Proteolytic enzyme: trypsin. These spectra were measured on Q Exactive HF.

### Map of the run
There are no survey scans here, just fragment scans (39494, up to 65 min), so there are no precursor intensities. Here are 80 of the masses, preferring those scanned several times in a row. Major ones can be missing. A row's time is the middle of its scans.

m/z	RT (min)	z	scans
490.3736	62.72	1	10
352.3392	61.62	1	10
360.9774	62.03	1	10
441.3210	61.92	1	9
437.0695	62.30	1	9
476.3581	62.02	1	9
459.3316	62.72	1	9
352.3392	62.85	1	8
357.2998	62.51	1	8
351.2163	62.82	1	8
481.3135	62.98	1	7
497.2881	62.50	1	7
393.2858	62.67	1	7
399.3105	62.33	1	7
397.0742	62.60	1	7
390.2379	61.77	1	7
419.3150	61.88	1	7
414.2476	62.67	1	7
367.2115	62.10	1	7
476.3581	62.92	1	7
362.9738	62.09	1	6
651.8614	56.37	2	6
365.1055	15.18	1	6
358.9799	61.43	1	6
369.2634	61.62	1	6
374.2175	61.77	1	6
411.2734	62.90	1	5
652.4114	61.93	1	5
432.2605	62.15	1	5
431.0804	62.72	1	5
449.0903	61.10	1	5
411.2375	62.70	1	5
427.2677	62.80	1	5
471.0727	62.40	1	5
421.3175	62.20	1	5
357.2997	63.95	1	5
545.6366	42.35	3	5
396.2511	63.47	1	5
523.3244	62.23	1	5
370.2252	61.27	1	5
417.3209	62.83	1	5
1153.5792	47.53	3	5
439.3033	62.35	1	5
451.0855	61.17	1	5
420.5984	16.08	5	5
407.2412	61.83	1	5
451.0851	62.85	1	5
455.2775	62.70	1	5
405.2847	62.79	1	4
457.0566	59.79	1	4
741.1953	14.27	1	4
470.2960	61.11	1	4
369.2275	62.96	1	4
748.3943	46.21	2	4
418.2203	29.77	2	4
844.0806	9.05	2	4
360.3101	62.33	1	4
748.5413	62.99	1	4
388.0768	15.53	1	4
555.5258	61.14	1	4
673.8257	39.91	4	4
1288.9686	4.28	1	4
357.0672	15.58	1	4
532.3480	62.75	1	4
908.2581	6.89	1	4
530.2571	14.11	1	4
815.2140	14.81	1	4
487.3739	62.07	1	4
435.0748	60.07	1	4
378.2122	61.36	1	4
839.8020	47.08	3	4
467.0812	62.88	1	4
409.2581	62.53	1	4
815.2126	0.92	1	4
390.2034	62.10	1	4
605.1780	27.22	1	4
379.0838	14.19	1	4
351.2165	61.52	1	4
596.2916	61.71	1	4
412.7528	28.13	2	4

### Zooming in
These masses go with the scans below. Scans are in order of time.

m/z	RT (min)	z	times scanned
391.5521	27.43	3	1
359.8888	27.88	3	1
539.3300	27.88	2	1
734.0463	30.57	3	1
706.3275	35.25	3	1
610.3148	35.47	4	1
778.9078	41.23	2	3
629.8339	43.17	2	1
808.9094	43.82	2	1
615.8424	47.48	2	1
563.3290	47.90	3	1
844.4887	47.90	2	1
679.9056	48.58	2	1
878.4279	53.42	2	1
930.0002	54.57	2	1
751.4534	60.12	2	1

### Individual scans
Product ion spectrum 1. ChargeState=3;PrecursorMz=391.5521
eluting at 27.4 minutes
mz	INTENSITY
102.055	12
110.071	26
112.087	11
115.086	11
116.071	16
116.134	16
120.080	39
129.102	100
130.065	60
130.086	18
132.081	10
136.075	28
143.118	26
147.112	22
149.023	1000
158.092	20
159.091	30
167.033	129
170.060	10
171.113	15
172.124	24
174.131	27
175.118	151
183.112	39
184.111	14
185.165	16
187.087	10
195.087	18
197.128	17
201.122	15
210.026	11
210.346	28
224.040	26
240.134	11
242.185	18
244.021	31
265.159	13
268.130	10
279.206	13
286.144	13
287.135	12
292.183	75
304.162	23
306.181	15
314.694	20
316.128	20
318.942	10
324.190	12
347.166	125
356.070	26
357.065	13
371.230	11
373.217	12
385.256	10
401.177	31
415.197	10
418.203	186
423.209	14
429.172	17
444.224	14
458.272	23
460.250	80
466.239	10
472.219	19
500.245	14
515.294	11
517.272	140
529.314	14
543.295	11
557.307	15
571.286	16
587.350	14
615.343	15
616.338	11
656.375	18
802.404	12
Match: LKEWVVNER (confident, 98%)
Peak annotations:
imm E 102.055
imm R-NH3 112.087
y1-NH3 158.092
imm W 159.091
y1 175.118
b2 242.185
y2-NH3 287.135
y2 304.162
b3 371.230
y3-NH3 401.177
EWV internal 415.197
y3 418.203
KEW internal 444.224
y7 2+ 466.239
y4-NH3 500.245
y4 517.272
a4 529.314
KEWV internal 543.295
b4 557.307
y5 616.338
b5 656.375

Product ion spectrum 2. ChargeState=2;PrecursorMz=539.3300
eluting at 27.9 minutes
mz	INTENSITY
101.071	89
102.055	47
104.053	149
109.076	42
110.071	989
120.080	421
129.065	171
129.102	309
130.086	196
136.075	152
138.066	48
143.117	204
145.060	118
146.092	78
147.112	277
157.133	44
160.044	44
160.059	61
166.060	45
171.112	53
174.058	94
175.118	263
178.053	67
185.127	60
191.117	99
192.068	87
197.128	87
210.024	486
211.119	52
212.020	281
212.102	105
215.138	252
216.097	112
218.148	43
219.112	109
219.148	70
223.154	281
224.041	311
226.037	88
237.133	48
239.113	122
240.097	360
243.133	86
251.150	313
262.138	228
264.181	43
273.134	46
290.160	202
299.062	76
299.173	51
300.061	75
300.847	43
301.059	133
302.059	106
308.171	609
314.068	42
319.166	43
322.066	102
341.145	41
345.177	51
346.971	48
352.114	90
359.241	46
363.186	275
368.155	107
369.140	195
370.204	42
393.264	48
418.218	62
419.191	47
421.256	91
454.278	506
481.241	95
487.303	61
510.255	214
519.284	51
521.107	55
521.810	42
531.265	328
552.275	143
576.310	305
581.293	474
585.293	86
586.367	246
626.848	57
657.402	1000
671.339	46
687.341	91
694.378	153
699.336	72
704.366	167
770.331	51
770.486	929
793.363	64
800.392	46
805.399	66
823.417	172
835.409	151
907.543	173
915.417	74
Match: AVHLAVQAIR (confident, 99%)
Peak annotations:
imm Q 101.071
imm H 110.071
a2 143.117
b2 171.112
y1 175.118
b3-H2O 290.160
AVQ internal 299.173
b3 308.171
y3 359.241
b4 421.256
y8 2+ 454.278
y4 487.303
y5 586.367
y6 657.402
y7 770.486
y8 907.543

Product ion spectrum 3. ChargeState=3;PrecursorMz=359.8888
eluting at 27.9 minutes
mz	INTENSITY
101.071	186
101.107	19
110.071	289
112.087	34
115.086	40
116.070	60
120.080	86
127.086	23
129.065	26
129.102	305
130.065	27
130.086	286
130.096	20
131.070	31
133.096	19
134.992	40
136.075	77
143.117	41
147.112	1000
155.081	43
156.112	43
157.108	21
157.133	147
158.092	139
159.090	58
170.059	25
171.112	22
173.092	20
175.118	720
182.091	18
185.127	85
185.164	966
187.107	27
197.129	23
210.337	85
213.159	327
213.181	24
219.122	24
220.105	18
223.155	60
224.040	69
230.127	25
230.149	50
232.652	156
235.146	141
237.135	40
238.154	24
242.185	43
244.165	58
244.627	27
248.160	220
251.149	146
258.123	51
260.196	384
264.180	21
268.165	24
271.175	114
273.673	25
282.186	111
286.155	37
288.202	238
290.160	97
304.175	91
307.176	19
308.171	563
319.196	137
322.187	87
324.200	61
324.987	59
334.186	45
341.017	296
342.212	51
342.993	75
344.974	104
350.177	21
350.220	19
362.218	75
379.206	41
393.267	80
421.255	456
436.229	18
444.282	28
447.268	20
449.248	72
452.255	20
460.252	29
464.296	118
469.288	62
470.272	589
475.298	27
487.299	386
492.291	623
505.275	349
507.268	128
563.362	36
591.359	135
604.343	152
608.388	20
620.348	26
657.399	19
Same neutral mass as scan 2, at another charge and at about the same time. Recurring here: scan 2's b2, b3, b4, y1, y4 and y6.
Match: AVHLAVQAIR (confident, 99%)
Peak annotations:
imm Q 101.071
imm H 110.071
imm R-NH3 112.087
a2 143.117
y1-H2O 157.108
y1-NH3 158.092
b2 171.112
y1 175.118
y2-NH3 271.175
y2 288.202
b3-H2O 290.160
b3 308.171
HLA internal 322.187
y3-NH3 342.212
VHL internal 350.220
b4 421.255
a5 464.296
y4-H2O 469.288
y4-NH3 470.272
y4 487.299
b5 492.291
a6 563.362
b6 591.359
y6 657.399

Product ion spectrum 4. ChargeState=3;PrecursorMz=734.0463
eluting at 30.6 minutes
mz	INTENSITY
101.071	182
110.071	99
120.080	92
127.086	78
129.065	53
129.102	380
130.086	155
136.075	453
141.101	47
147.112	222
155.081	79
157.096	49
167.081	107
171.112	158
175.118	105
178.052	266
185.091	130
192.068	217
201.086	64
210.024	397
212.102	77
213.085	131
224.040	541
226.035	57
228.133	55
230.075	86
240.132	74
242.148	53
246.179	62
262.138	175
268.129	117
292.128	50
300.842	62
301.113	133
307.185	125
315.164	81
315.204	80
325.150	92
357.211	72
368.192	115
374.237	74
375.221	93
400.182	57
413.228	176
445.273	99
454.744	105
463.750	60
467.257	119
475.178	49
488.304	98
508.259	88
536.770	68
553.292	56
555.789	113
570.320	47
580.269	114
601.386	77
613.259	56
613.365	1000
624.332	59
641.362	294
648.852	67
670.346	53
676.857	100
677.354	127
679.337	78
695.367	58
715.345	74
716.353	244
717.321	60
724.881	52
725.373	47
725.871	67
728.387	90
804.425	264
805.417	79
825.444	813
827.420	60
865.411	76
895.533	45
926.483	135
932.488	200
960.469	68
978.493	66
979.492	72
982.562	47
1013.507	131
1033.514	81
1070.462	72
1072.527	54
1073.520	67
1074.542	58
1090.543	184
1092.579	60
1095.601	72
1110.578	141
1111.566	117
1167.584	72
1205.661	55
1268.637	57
Match: KLDVNAYQTGPSTPDPAAQVK (confident, 99%)
Peak annotations:
imm Q 101.071
GP-CO internal 127.086
y1-H2O 129.102
y1-NH3 130.086
imm Y 136.075
y1 147.112
GP internal 155.081
PS-CO internal 157.096
PS-H2O internal 167.081
PS internal 185.091
PD internal 213.085
QV internal 228.133
PAA internal 240.132
y2 246.179
YQ internal 292.128
y6 2+ 307.185
b3 357.211
PAAQ internal 368.192
y3 374.237
DVNA internal 400.182
y8 2+ 413.228
y4 445.273
y9-H2O 2+ 454.744
y9 2+ 463.750
PAAQV internal 467.257
b9-H2O 2+ 508.259
b10-H2O 2+ 536.770
b5-NH3 553.292
y11 2+ 555.789
b5 570.320
PDPAAQ internal 580.269
y6 613.365
b6-NH3 624.332
b6 641.362
b13-H2O 2+ 679.337
y7 728.387
b7 804.425
y8 825.444
y9 926.483
b8 932.488
y10 1013.507
b9 1033.514
b10-H2O 1072.527
b10-NH3 1073.520
b10 1090.543
y11-H2O 1092.579
y11 1110.578
y12 1167.584
y13 1268.637
Probable co-eluting peptide: IGAENSGHVILLDK (2+), giving b2 171.112, b3 242.148, y2 262.138, y3 375.221, y4 488.304, y5 601.386, b9 865.411, b10 978.493, y10 1095.601

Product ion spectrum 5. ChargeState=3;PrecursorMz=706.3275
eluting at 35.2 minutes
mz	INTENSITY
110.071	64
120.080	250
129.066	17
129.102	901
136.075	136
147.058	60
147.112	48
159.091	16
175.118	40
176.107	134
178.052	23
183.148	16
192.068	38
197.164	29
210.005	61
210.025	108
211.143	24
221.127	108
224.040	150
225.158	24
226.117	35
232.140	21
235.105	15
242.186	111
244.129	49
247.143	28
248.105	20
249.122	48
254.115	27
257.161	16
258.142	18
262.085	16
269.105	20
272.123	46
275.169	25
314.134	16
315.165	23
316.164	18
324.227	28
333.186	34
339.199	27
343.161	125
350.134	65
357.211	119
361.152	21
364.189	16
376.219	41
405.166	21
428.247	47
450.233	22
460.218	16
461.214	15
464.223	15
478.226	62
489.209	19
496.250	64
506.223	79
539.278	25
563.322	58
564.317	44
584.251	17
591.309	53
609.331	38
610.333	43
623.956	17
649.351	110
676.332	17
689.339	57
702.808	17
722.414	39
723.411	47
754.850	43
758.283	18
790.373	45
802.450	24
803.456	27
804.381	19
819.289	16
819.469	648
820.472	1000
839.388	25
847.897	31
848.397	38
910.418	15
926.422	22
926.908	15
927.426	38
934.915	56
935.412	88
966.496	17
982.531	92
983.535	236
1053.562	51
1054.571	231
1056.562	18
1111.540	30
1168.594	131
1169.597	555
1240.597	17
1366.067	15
Match: FTC[+71.0371]SVMHEALHNHYTQK (fairly confident, 90%)
Peak annotations:
imm H 110.071
imm F 120.080
y1-H2O 129.102
imm Y 136.075
y1 147.112
a2 221.127
b2 249.122
y2-NH3 258.142
y2 275.169
y3 376.219
y7 2+ 464.223
y4 539.278
y5 676.332
y11 2+ 689.339
y12 2+ 754.850
y6 790.373
y13 2+ 804.381
y14-NH3 2+ 839.388
y14 2+ 847.897
y14 2+ iso1 848.397
y7-NH3 910.418
y15-NH3 2+ 926.422
y7 927.426
y15 2+ 934.915
y15 2+ iso1 935.412
y9 1111.540
y10 1240.597

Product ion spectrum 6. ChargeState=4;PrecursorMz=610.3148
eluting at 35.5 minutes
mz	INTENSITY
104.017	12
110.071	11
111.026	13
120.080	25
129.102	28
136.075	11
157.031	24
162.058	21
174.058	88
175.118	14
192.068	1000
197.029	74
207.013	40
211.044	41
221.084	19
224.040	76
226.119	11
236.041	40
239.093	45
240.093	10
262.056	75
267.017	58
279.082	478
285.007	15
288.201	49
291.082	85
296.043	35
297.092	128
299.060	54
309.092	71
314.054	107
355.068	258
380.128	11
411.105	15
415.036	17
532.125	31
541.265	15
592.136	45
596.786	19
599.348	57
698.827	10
Match: VKETHQDEPQFGLQTTPVDLR (fairly confident, 90%)
Peak annotations:
imm H 110.071
imm F 120.080
y1 175.118
y2 288.201
b10 2+ 596.786
y5 599.348
b12 2+ 698.827

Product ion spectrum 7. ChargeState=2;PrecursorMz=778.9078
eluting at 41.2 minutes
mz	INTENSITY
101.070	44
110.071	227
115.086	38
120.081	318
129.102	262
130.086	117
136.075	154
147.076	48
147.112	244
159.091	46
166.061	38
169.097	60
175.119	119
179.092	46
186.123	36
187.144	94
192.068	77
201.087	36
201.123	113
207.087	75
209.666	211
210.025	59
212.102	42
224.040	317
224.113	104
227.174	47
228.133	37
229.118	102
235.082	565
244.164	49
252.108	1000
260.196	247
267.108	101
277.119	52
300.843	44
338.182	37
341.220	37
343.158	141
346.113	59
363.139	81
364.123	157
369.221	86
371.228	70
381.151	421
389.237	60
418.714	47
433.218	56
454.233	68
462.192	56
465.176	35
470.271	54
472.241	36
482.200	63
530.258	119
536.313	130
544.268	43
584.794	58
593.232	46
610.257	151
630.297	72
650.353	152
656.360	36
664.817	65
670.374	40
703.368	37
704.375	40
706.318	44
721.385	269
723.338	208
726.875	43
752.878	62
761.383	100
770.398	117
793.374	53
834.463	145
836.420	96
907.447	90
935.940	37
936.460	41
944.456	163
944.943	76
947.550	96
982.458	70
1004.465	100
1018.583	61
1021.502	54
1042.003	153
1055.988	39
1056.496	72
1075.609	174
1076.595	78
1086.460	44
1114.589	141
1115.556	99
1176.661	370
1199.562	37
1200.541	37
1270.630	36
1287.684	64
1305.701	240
Match: NHETGALIANFELK (confident, 99%)
Peak annotations:
imm H 110.071
imm F 120.081
y1-H2O 129.102
y1-NH3 130.086
y1 147.112
a2 224.113
LI internal 227.174
b2-NH3 235.082
b2 252.108
y2 260.196
HE internal 267.108
FE internal 277.119
b3-H2O 363.139
b3-NH3 364.123
y3-H2O 371.228
b3 381.151
y3 389.237
b8 2+ 418.714
b9 2+ 454.233
b4-NH3 465.176
b4 482.200
y4 536.313
b11 2+ 584.794
b6-NH3 593.232
b6 610.257
y5 650.353
y6-H2O 703.368
b7-NH3 706.318
y6 721.385
b7 723.338
p-NH3 2+ 770.398
y7 834.463
b8 836.420
b9 907.447
y8 947.550
b10-NH3 1004.465
y9 1018.583
b10 1021.502
y10 1075.609
y11 1176.661
y12-H2O 1287.684
y12 1305.701

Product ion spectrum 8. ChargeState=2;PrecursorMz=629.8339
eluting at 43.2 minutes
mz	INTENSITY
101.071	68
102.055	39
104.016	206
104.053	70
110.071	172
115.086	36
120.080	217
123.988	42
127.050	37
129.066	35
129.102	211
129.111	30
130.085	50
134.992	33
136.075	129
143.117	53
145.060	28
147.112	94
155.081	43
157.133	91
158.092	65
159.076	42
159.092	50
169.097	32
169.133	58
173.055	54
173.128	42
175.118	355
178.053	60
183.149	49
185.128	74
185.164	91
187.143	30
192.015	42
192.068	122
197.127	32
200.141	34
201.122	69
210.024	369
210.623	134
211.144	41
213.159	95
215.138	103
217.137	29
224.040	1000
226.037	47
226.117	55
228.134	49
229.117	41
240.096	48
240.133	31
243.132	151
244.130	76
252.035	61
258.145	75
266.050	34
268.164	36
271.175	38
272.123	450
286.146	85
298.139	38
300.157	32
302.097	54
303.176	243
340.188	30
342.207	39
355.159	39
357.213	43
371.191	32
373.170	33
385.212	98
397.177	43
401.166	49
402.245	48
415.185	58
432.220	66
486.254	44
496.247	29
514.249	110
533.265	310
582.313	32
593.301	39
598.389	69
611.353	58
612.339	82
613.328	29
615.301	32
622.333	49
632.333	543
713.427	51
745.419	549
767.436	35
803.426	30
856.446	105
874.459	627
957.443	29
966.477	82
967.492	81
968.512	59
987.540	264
Match: GDVLEIVTEQR (confident, 99%)
Peak annotations:
imm Q 101.071
imm E 102.055
imm R 129.111
a2 145.060
y1-NH3 158.092
b2 173.055
y1 175.118
a3 244.130
b3 272.123
y2-NH3 286.146
y2 303.176
y3 432.220
a5 486.254
b5 514.249
y4 533.265
y5-NH3 615.301
y5 632.333
y6 745.419
y7-H2O 856.446
y7 874.459
y8 987.540

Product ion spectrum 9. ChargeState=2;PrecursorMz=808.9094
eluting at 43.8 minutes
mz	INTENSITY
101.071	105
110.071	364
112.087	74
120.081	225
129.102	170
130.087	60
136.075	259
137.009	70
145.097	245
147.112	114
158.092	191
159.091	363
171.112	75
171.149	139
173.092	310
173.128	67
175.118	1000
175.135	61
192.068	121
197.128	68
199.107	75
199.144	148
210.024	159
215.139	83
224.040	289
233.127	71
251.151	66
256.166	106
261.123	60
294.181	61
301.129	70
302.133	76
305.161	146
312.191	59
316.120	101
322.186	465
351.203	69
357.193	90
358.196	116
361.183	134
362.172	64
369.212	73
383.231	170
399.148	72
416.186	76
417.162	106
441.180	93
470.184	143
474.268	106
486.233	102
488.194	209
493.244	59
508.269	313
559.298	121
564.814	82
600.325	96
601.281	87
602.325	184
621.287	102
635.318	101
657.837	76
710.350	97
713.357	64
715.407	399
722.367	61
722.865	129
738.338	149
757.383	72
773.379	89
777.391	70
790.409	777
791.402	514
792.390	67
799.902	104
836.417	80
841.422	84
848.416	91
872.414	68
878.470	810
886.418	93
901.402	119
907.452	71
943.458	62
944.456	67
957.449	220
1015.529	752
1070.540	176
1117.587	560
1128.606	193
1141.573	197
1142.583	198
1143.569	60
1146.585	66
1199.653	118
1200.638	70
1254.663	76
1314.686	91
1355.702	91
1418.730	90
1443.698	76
Match: TAEDALHYLQLADR selected as M+1 (confident, 99%)
Peak annotations:
imm Q 101.071
imm H 110.071
imm R-NH3 112.087
imm Y 136.075
a2 145.097
y1-NH3 158.092
b2 173.092
y1 175.118
LH internal 251.151
HY internal 301.129
b3 302.133
ALH internal 322.186
y3 361.183
b4-H2O 399.148
b4 417.162
b5-H2O 470.184
y4 474.268
b5 488.194
y8 2+ 508.269
y9 2+ 564.814
y10 2+ 600.325
b6 601.281
y5 602.325
y11 2+ 657.837
a7 710.350
y12-H2O 2+ 713.357
y6 715.407
y12 2+ 722.367
y12 2+ iso1 722.865
b7 738.338
p-NH3 2+ 799.902
y7 878.470
b8 901.402
y8 1015.529
y9 1128.606
y10 1199.653
y11 1314.686
y12 1443.698

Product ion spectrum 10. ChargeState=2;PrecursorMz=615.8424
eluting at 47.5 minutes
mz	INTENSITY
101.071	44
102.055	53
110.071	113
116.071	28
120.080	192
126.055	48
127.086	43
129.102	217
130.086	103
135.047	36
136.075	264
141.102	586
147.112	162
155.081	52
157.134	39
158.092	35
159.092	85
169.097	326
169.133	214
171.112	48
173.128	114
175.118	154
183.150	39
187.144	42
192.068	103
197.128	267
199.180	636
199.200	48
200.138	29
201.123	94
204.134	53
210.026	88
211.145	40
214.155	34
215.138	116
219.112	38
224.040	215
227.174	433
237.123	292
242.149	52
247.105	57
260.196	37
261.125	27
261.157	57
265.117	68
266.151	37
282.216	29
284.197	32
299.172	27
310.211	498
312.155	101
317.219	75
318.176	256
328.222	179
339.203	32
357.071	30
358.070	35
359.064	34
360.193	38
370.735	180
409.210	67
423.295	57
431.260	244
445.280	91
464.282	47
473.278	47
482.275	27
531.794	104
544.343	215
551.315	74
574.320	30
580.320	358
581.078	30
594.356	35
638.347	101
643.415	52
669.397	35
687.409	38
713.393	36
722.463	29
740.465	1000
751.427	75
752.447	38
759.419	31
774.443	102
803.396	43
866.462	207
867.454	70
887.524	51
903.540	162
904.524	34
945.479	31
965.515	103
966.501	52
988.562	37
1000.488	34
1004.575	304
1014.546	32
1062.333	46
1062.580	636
Match: APPVDLSSFGLK (leaning, 65%); alternatively APPVDISSFGLK (doubtful, 35%)
Peak annotations for the leading candidate:
imm F 120.080
y1-H2O 129.102
y1-NH3 130.086
a2 141.102
y1 147.112
b2 169.097
y2 260.196
b3 266.151
PVD internal 312.155
y3 317.219
PPVD internal 409.210
y4 464.282
y10 2+ 531.794
y5 551.315
y11 2+ 580.320
y6 638.347
y7 751.427
y8 866.462
y9 965.515
y10 1062.580
Probable co-eluting peptide: LLTYPVLLGGGK (2+), giving y2 204.134, b2 227.174, y3 261.157, y4 318.176, b3 328.222, y5 431.260, y6 544.343, y7 643.415, b6 687.409, y8 740.465, y10 1004.575

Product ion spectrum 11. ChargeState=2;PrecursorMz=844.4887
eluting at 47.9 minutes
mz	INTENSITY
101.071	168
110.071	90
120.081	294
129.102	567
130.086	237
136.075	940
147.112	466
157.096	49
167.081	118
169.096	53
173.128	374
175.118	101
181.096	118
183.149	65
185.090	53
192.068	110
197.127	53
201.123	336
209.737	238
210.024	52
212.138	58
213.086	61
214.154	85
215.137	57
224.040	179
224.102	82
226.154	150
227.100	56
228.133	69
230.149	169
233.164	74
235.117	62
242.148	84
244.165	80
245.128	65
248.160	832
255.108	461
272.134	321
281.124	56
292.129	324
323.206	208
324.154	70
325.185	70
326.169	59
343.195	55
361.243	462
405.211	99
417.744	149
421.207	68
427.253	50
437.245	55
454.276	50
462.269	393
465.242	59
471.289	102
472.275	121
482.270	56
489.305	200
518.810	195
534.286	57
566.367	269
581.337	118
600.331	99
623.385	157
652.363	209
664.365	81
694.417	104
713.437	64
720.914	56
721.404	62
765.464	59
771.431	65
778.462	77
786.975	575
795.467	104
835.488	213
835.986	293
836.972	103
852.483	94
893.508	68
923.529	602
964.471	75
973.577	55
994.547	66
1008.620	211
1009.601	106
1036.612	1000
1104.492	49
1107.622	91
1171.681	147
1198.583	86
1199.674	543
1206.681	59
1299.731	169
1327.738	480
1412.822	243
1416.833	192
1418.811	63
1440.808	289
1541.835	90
Match: DRPIVLTGALYQLTK (confident, 99%)
Peak annotations:
imm Q 101.071
y1-H2O 129.102
y1-NH3 130.086
imm Y 136.075
y1 147.112
LT-H2O internal 197.127
QL-CO internal 214.154
LT internal 215.137
y2-H2O 230.149
QL internal 242.148
y2 248.160
b2-NH3 255.108
b2 272.134
YQ internal 292.129
QLT-H2O internal 325.185
QLT internal 343.195
y3 361.243
LYQ internal 405.211
b8-H2O 2+ 417.744
a4 454.276
b9 2+ 462.269
b4-NH3 465.242
y4-H2O 471.289
y4-NH3 472.275
b4 482.270
y4 489.305
b10 2+ 518.810
b5 581.337
b11 2+ 600.331
y5 652.363
b12 2+ 664.365
b6 694.417
b13 2+ 720.914
y6 765.464
b14 2+ 771.431
y14-NH3 2+ 778.462
y14 2+ 786.975
b7 795.467
p-H2O 2+ 835.488
p-NH3 2+ 835.986
b8 852.483
y8 893.508
b9 923.529
y9 994.547
a10 1008.620
b10 1036.612
y10 1107.622
a11 1171.681
b11 1199.674
a12 1299.731
b12 1327.738
a13 1412.822
y13 1416.833
b13 1440.808

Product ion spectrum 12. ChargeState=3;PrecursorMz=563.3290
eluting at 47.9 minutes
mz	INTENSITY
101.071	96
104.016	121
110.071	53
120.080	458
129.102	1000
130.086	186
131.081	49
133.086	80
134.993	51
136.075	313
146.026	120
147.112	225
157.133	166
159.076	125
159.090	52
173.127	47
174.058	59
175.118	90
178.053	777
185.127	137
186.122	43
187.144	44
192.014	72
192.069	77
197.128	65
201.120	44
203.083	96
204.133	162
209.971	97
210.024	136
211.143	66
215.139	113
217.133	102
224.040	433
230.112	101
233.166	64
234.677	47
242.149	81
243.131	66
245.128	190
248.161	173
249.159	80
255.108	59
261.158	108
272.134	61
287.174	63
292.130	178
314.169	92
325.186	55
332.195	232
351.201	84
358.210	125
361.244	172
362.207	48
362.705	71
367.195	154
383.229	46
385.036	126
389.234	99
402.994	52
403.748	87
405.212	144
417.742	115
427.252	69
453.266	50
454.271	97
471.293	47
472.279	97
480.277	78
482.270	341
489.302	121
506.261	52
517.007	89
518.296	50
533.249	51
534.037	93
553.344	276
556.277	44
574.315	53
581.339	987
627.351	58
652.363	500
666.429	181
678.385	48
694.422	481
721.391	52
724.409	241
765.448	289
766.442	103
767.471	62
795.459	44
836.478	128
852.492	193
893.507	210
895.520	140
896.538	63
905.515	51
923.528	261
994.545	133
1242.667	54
Same neutral mass as scan 11, at another charge and at about the same time. Recurring here: scan 11's y1, y2, y3, y4, y5, y6, y8 and y9.
Match: DRPIVLTGALYQLTK (confident, 99%)
Peak annotations:
imm Q 101.071
y1-H2O 129.102
y1-NH3 130.086
imm Y 136.075
y1 147.112
TGA internal 230.112
GAL internal 242.149
y2 248.161
b2-NH3 255.108
b2 272.134
y3 361.244
y6 2+ 383.229
b7-H2O 2+ 389.234
LYQ internal 405.212
b8-H2O 2+ 417.742
b9-H2O 2+ 453.266
y4-H2O 471.293
y4-NH3 472.279
b4 482.270
y4 489.302
YQLT internal 506.261
LYQL internal 518.296
a5 553.344
b5 581.339
y5 652.363
a6 666.429
b6 694.422
y6 765.448
y7 836.478
b8 852.492
y8 893.507
b9-H2O 905.515
b9 923.528
y9 994.545

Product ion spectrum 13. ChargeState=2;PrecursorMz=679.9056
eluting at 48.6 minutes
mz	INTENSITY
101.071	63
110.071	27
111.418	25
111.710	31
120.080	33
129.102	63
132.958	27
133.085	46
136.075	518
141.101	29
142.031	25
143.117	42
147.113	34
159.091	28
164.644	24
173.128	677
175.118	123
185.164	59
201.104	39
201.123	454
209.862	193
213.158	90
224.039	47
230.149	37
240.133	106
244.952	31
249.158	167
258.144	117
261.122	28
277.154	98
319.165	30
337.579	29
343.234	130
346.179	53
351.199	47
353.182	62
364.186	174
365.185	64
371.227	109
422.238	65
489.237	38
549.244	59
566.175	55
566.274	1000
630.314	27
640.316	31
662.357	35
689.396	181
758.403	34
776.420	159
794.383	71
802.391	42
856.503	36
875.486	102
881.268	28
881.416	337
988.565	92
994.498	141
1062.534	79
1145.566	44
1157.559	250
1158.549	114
Match: ISGILVSPGIAFGK (confident, 99%)
Peak annotations:
imm F 120.080
y1-H2O 129.102
y1 147.113
a2 173.128
b2 201.123
a3 230.149
b3-H2O 240.133
b3 258.144
a4 343.234
y3 351.199
b4 371.227
y4 422.238
y7 689.396
y8-H2O 758.403
y8 776.420
y9 875.486
y10 988.565
Probable co-eluting peptide: TVYLSLDPYMR (2+), giving y1 175.118, b3 364.186, y4 566.274, y6 794.383, y7 881.416, y8 994.498, y9 1157.559

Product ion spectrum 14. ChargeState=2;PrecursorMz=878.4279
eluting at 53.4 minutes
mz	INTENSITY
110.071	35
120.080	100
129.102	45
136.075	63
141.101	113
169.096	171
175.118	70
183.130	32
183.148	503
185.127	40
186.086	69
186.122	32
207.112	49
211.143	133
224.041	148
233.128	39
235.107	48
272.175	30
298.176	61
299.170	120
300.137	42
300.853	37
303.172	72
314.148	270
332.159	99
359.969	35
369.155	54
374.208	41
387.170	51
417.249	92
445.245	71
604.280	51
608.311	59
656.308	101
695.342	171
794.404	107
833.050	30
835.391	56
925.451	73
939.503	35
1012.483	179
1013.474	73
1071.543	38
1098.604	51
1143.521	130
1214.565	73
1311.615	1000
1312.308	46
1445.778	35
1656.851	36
Match: FSPIPAMSMVSYAAGAR (confident, 99%)
Peak annotations:
imm F 120.080
imm Y 136.075
PA-CO internal 141.101
PA internal 169.096
y1 175.118
PI-CO internal 183.148
a2 207.112
PI internal 211.143
b2 235.107
SPI internal 298.176
PAM internal 300.137
y3 303.172
b3-H2O 314.148
b3 332.159
y4 374.208
PAMS internal 387.170
a4 417.249
b4 445.245
y6 608.311
y13 2+ 656.308
y7 695.342
y8 794.404
y9 925.451
y10 1012.483
y11 1143.521
y12 1214.565
b12 1311.615

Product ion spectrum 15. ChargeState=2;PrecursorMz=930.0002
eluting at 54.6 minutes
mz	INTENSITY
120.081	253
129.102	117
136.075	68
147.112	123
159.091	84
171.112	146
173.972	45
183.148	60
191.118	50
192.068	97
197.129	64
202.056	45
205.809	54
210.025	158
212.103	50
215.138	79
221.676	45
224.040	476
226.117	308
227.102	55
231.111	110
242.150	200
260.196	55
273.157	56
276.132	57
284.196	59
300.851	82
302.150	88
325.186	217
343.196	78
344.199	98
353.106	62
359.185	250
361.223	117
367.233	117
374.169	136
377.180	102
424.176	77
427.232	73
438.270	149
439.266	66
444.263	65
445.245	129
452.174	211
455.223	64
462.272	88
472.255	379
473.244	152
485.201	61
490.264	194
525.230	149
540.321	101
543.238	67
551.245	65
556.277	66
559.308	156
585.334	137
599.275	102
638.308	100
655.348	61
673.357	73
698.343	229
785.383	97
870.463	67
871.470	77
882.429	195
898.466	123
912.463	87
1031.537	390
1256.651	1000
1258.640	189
Match: LGAFTLPQPEFVSLPDK (fairly confident, 90%)
Peak annotations:
imm F 120.081
y1-H2O 129.102
y1 147.112
b2 171.112
b3 242.150
GAF internal 276.132
PEF internal 374.169
GAFT internal 377.180
a5 462.272
b5-H2O 472.255
b5 490.264
y5 559.308
b6-H2O 585.334
PEFVSL internal 673.357
y9 1031.537
y11 1256.651

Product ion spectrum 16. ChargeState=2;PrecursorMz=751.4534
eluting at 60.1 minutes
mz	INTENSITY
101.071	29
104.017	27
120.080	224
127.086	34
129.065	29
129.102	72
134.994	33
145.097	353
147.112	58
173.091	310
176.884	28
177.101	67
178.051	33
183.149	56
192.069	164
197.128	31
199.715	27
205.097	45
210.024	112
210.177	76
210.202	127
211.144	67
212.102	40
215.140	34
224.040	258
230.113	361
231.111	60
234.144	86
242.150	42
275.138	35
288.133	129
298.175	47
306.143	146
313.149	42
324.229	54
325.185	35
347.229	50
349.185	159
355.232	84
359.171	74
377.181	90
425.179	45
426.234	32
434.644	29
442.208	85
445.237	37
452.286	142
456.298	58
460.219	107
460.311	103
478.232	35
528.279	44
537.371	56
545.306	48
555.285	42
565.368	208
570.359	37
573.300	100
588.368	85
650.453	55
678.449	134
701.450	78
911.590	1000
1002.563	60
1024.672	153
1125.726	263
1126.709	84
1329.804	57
Match: TAGFTLPLLQLLSK (confident, 99%)
Peak annotations:
imm Q 101.071
imm F 120.080
AG internal 129.065
y1-H2O 129.102
a2 145.097
y1 147.112
b2 173.091
GF-CO internal 177.101
LP-CO internal 183.149
TL-H2O internal 197.128
GF internal 205.097
LP internal 211.144
b3-H2O 212.102
TL internal 215.140
b3 230.113
y2 234.144
LQ internal 242.150
GFT-H2O internal 288.133
GFT internal 306.143
LPL internal 324.229
y3 347.229
a4 349.185
LLQ internal 355.232
b4-H2O 359.171
b4 377.181
PLLQ internal 452.286
y8 2+ 456.298
b5-H2O 460.219
y4 460.311
b5 478.232
PLLQL internal 565.368
y5-H2O 570.359
b6-H2O 573.300
y5 588.368
PLLQLL internal 678.449
y6 701.450
y8 911.590
y9 1024.672
y10 1125.726
y12 1329.804

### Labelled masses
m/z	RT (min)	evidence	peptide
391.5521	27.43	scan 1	LKEWVVNER
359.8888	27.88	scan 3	AVHLAVQAIR
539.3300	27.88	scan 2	AVHLAVQAIR
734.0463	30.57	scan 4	KLDVNAYQTGPSTPDPAAQVK
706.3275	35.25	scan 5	FTC[+71.0371]SVMHEALHNHYTQK
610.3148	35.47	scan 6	VKETHQDEPQFGLQTTPVDLR
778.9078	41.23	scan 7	NHETGALIANFELK
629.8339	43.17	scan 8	GDVLEIVTEQR
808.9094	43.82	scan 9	TAEDALHYLQLADR selected as M+1
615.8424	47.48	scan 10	APPVDLSSFGLK (I or L uncertain)
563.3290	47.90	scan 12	DRPIVLTGALYQLTK
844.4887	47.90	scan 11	DRPIVLTGALYQLTK
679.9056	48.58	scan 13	ISGILVSPGIAFGK
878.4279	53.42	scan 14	FSPIPAMSMVSYAAGAR
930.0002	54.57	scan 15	LGAFTLPQPEFVSLPDK
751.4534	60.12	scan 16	TAGFTLPLLQLLSK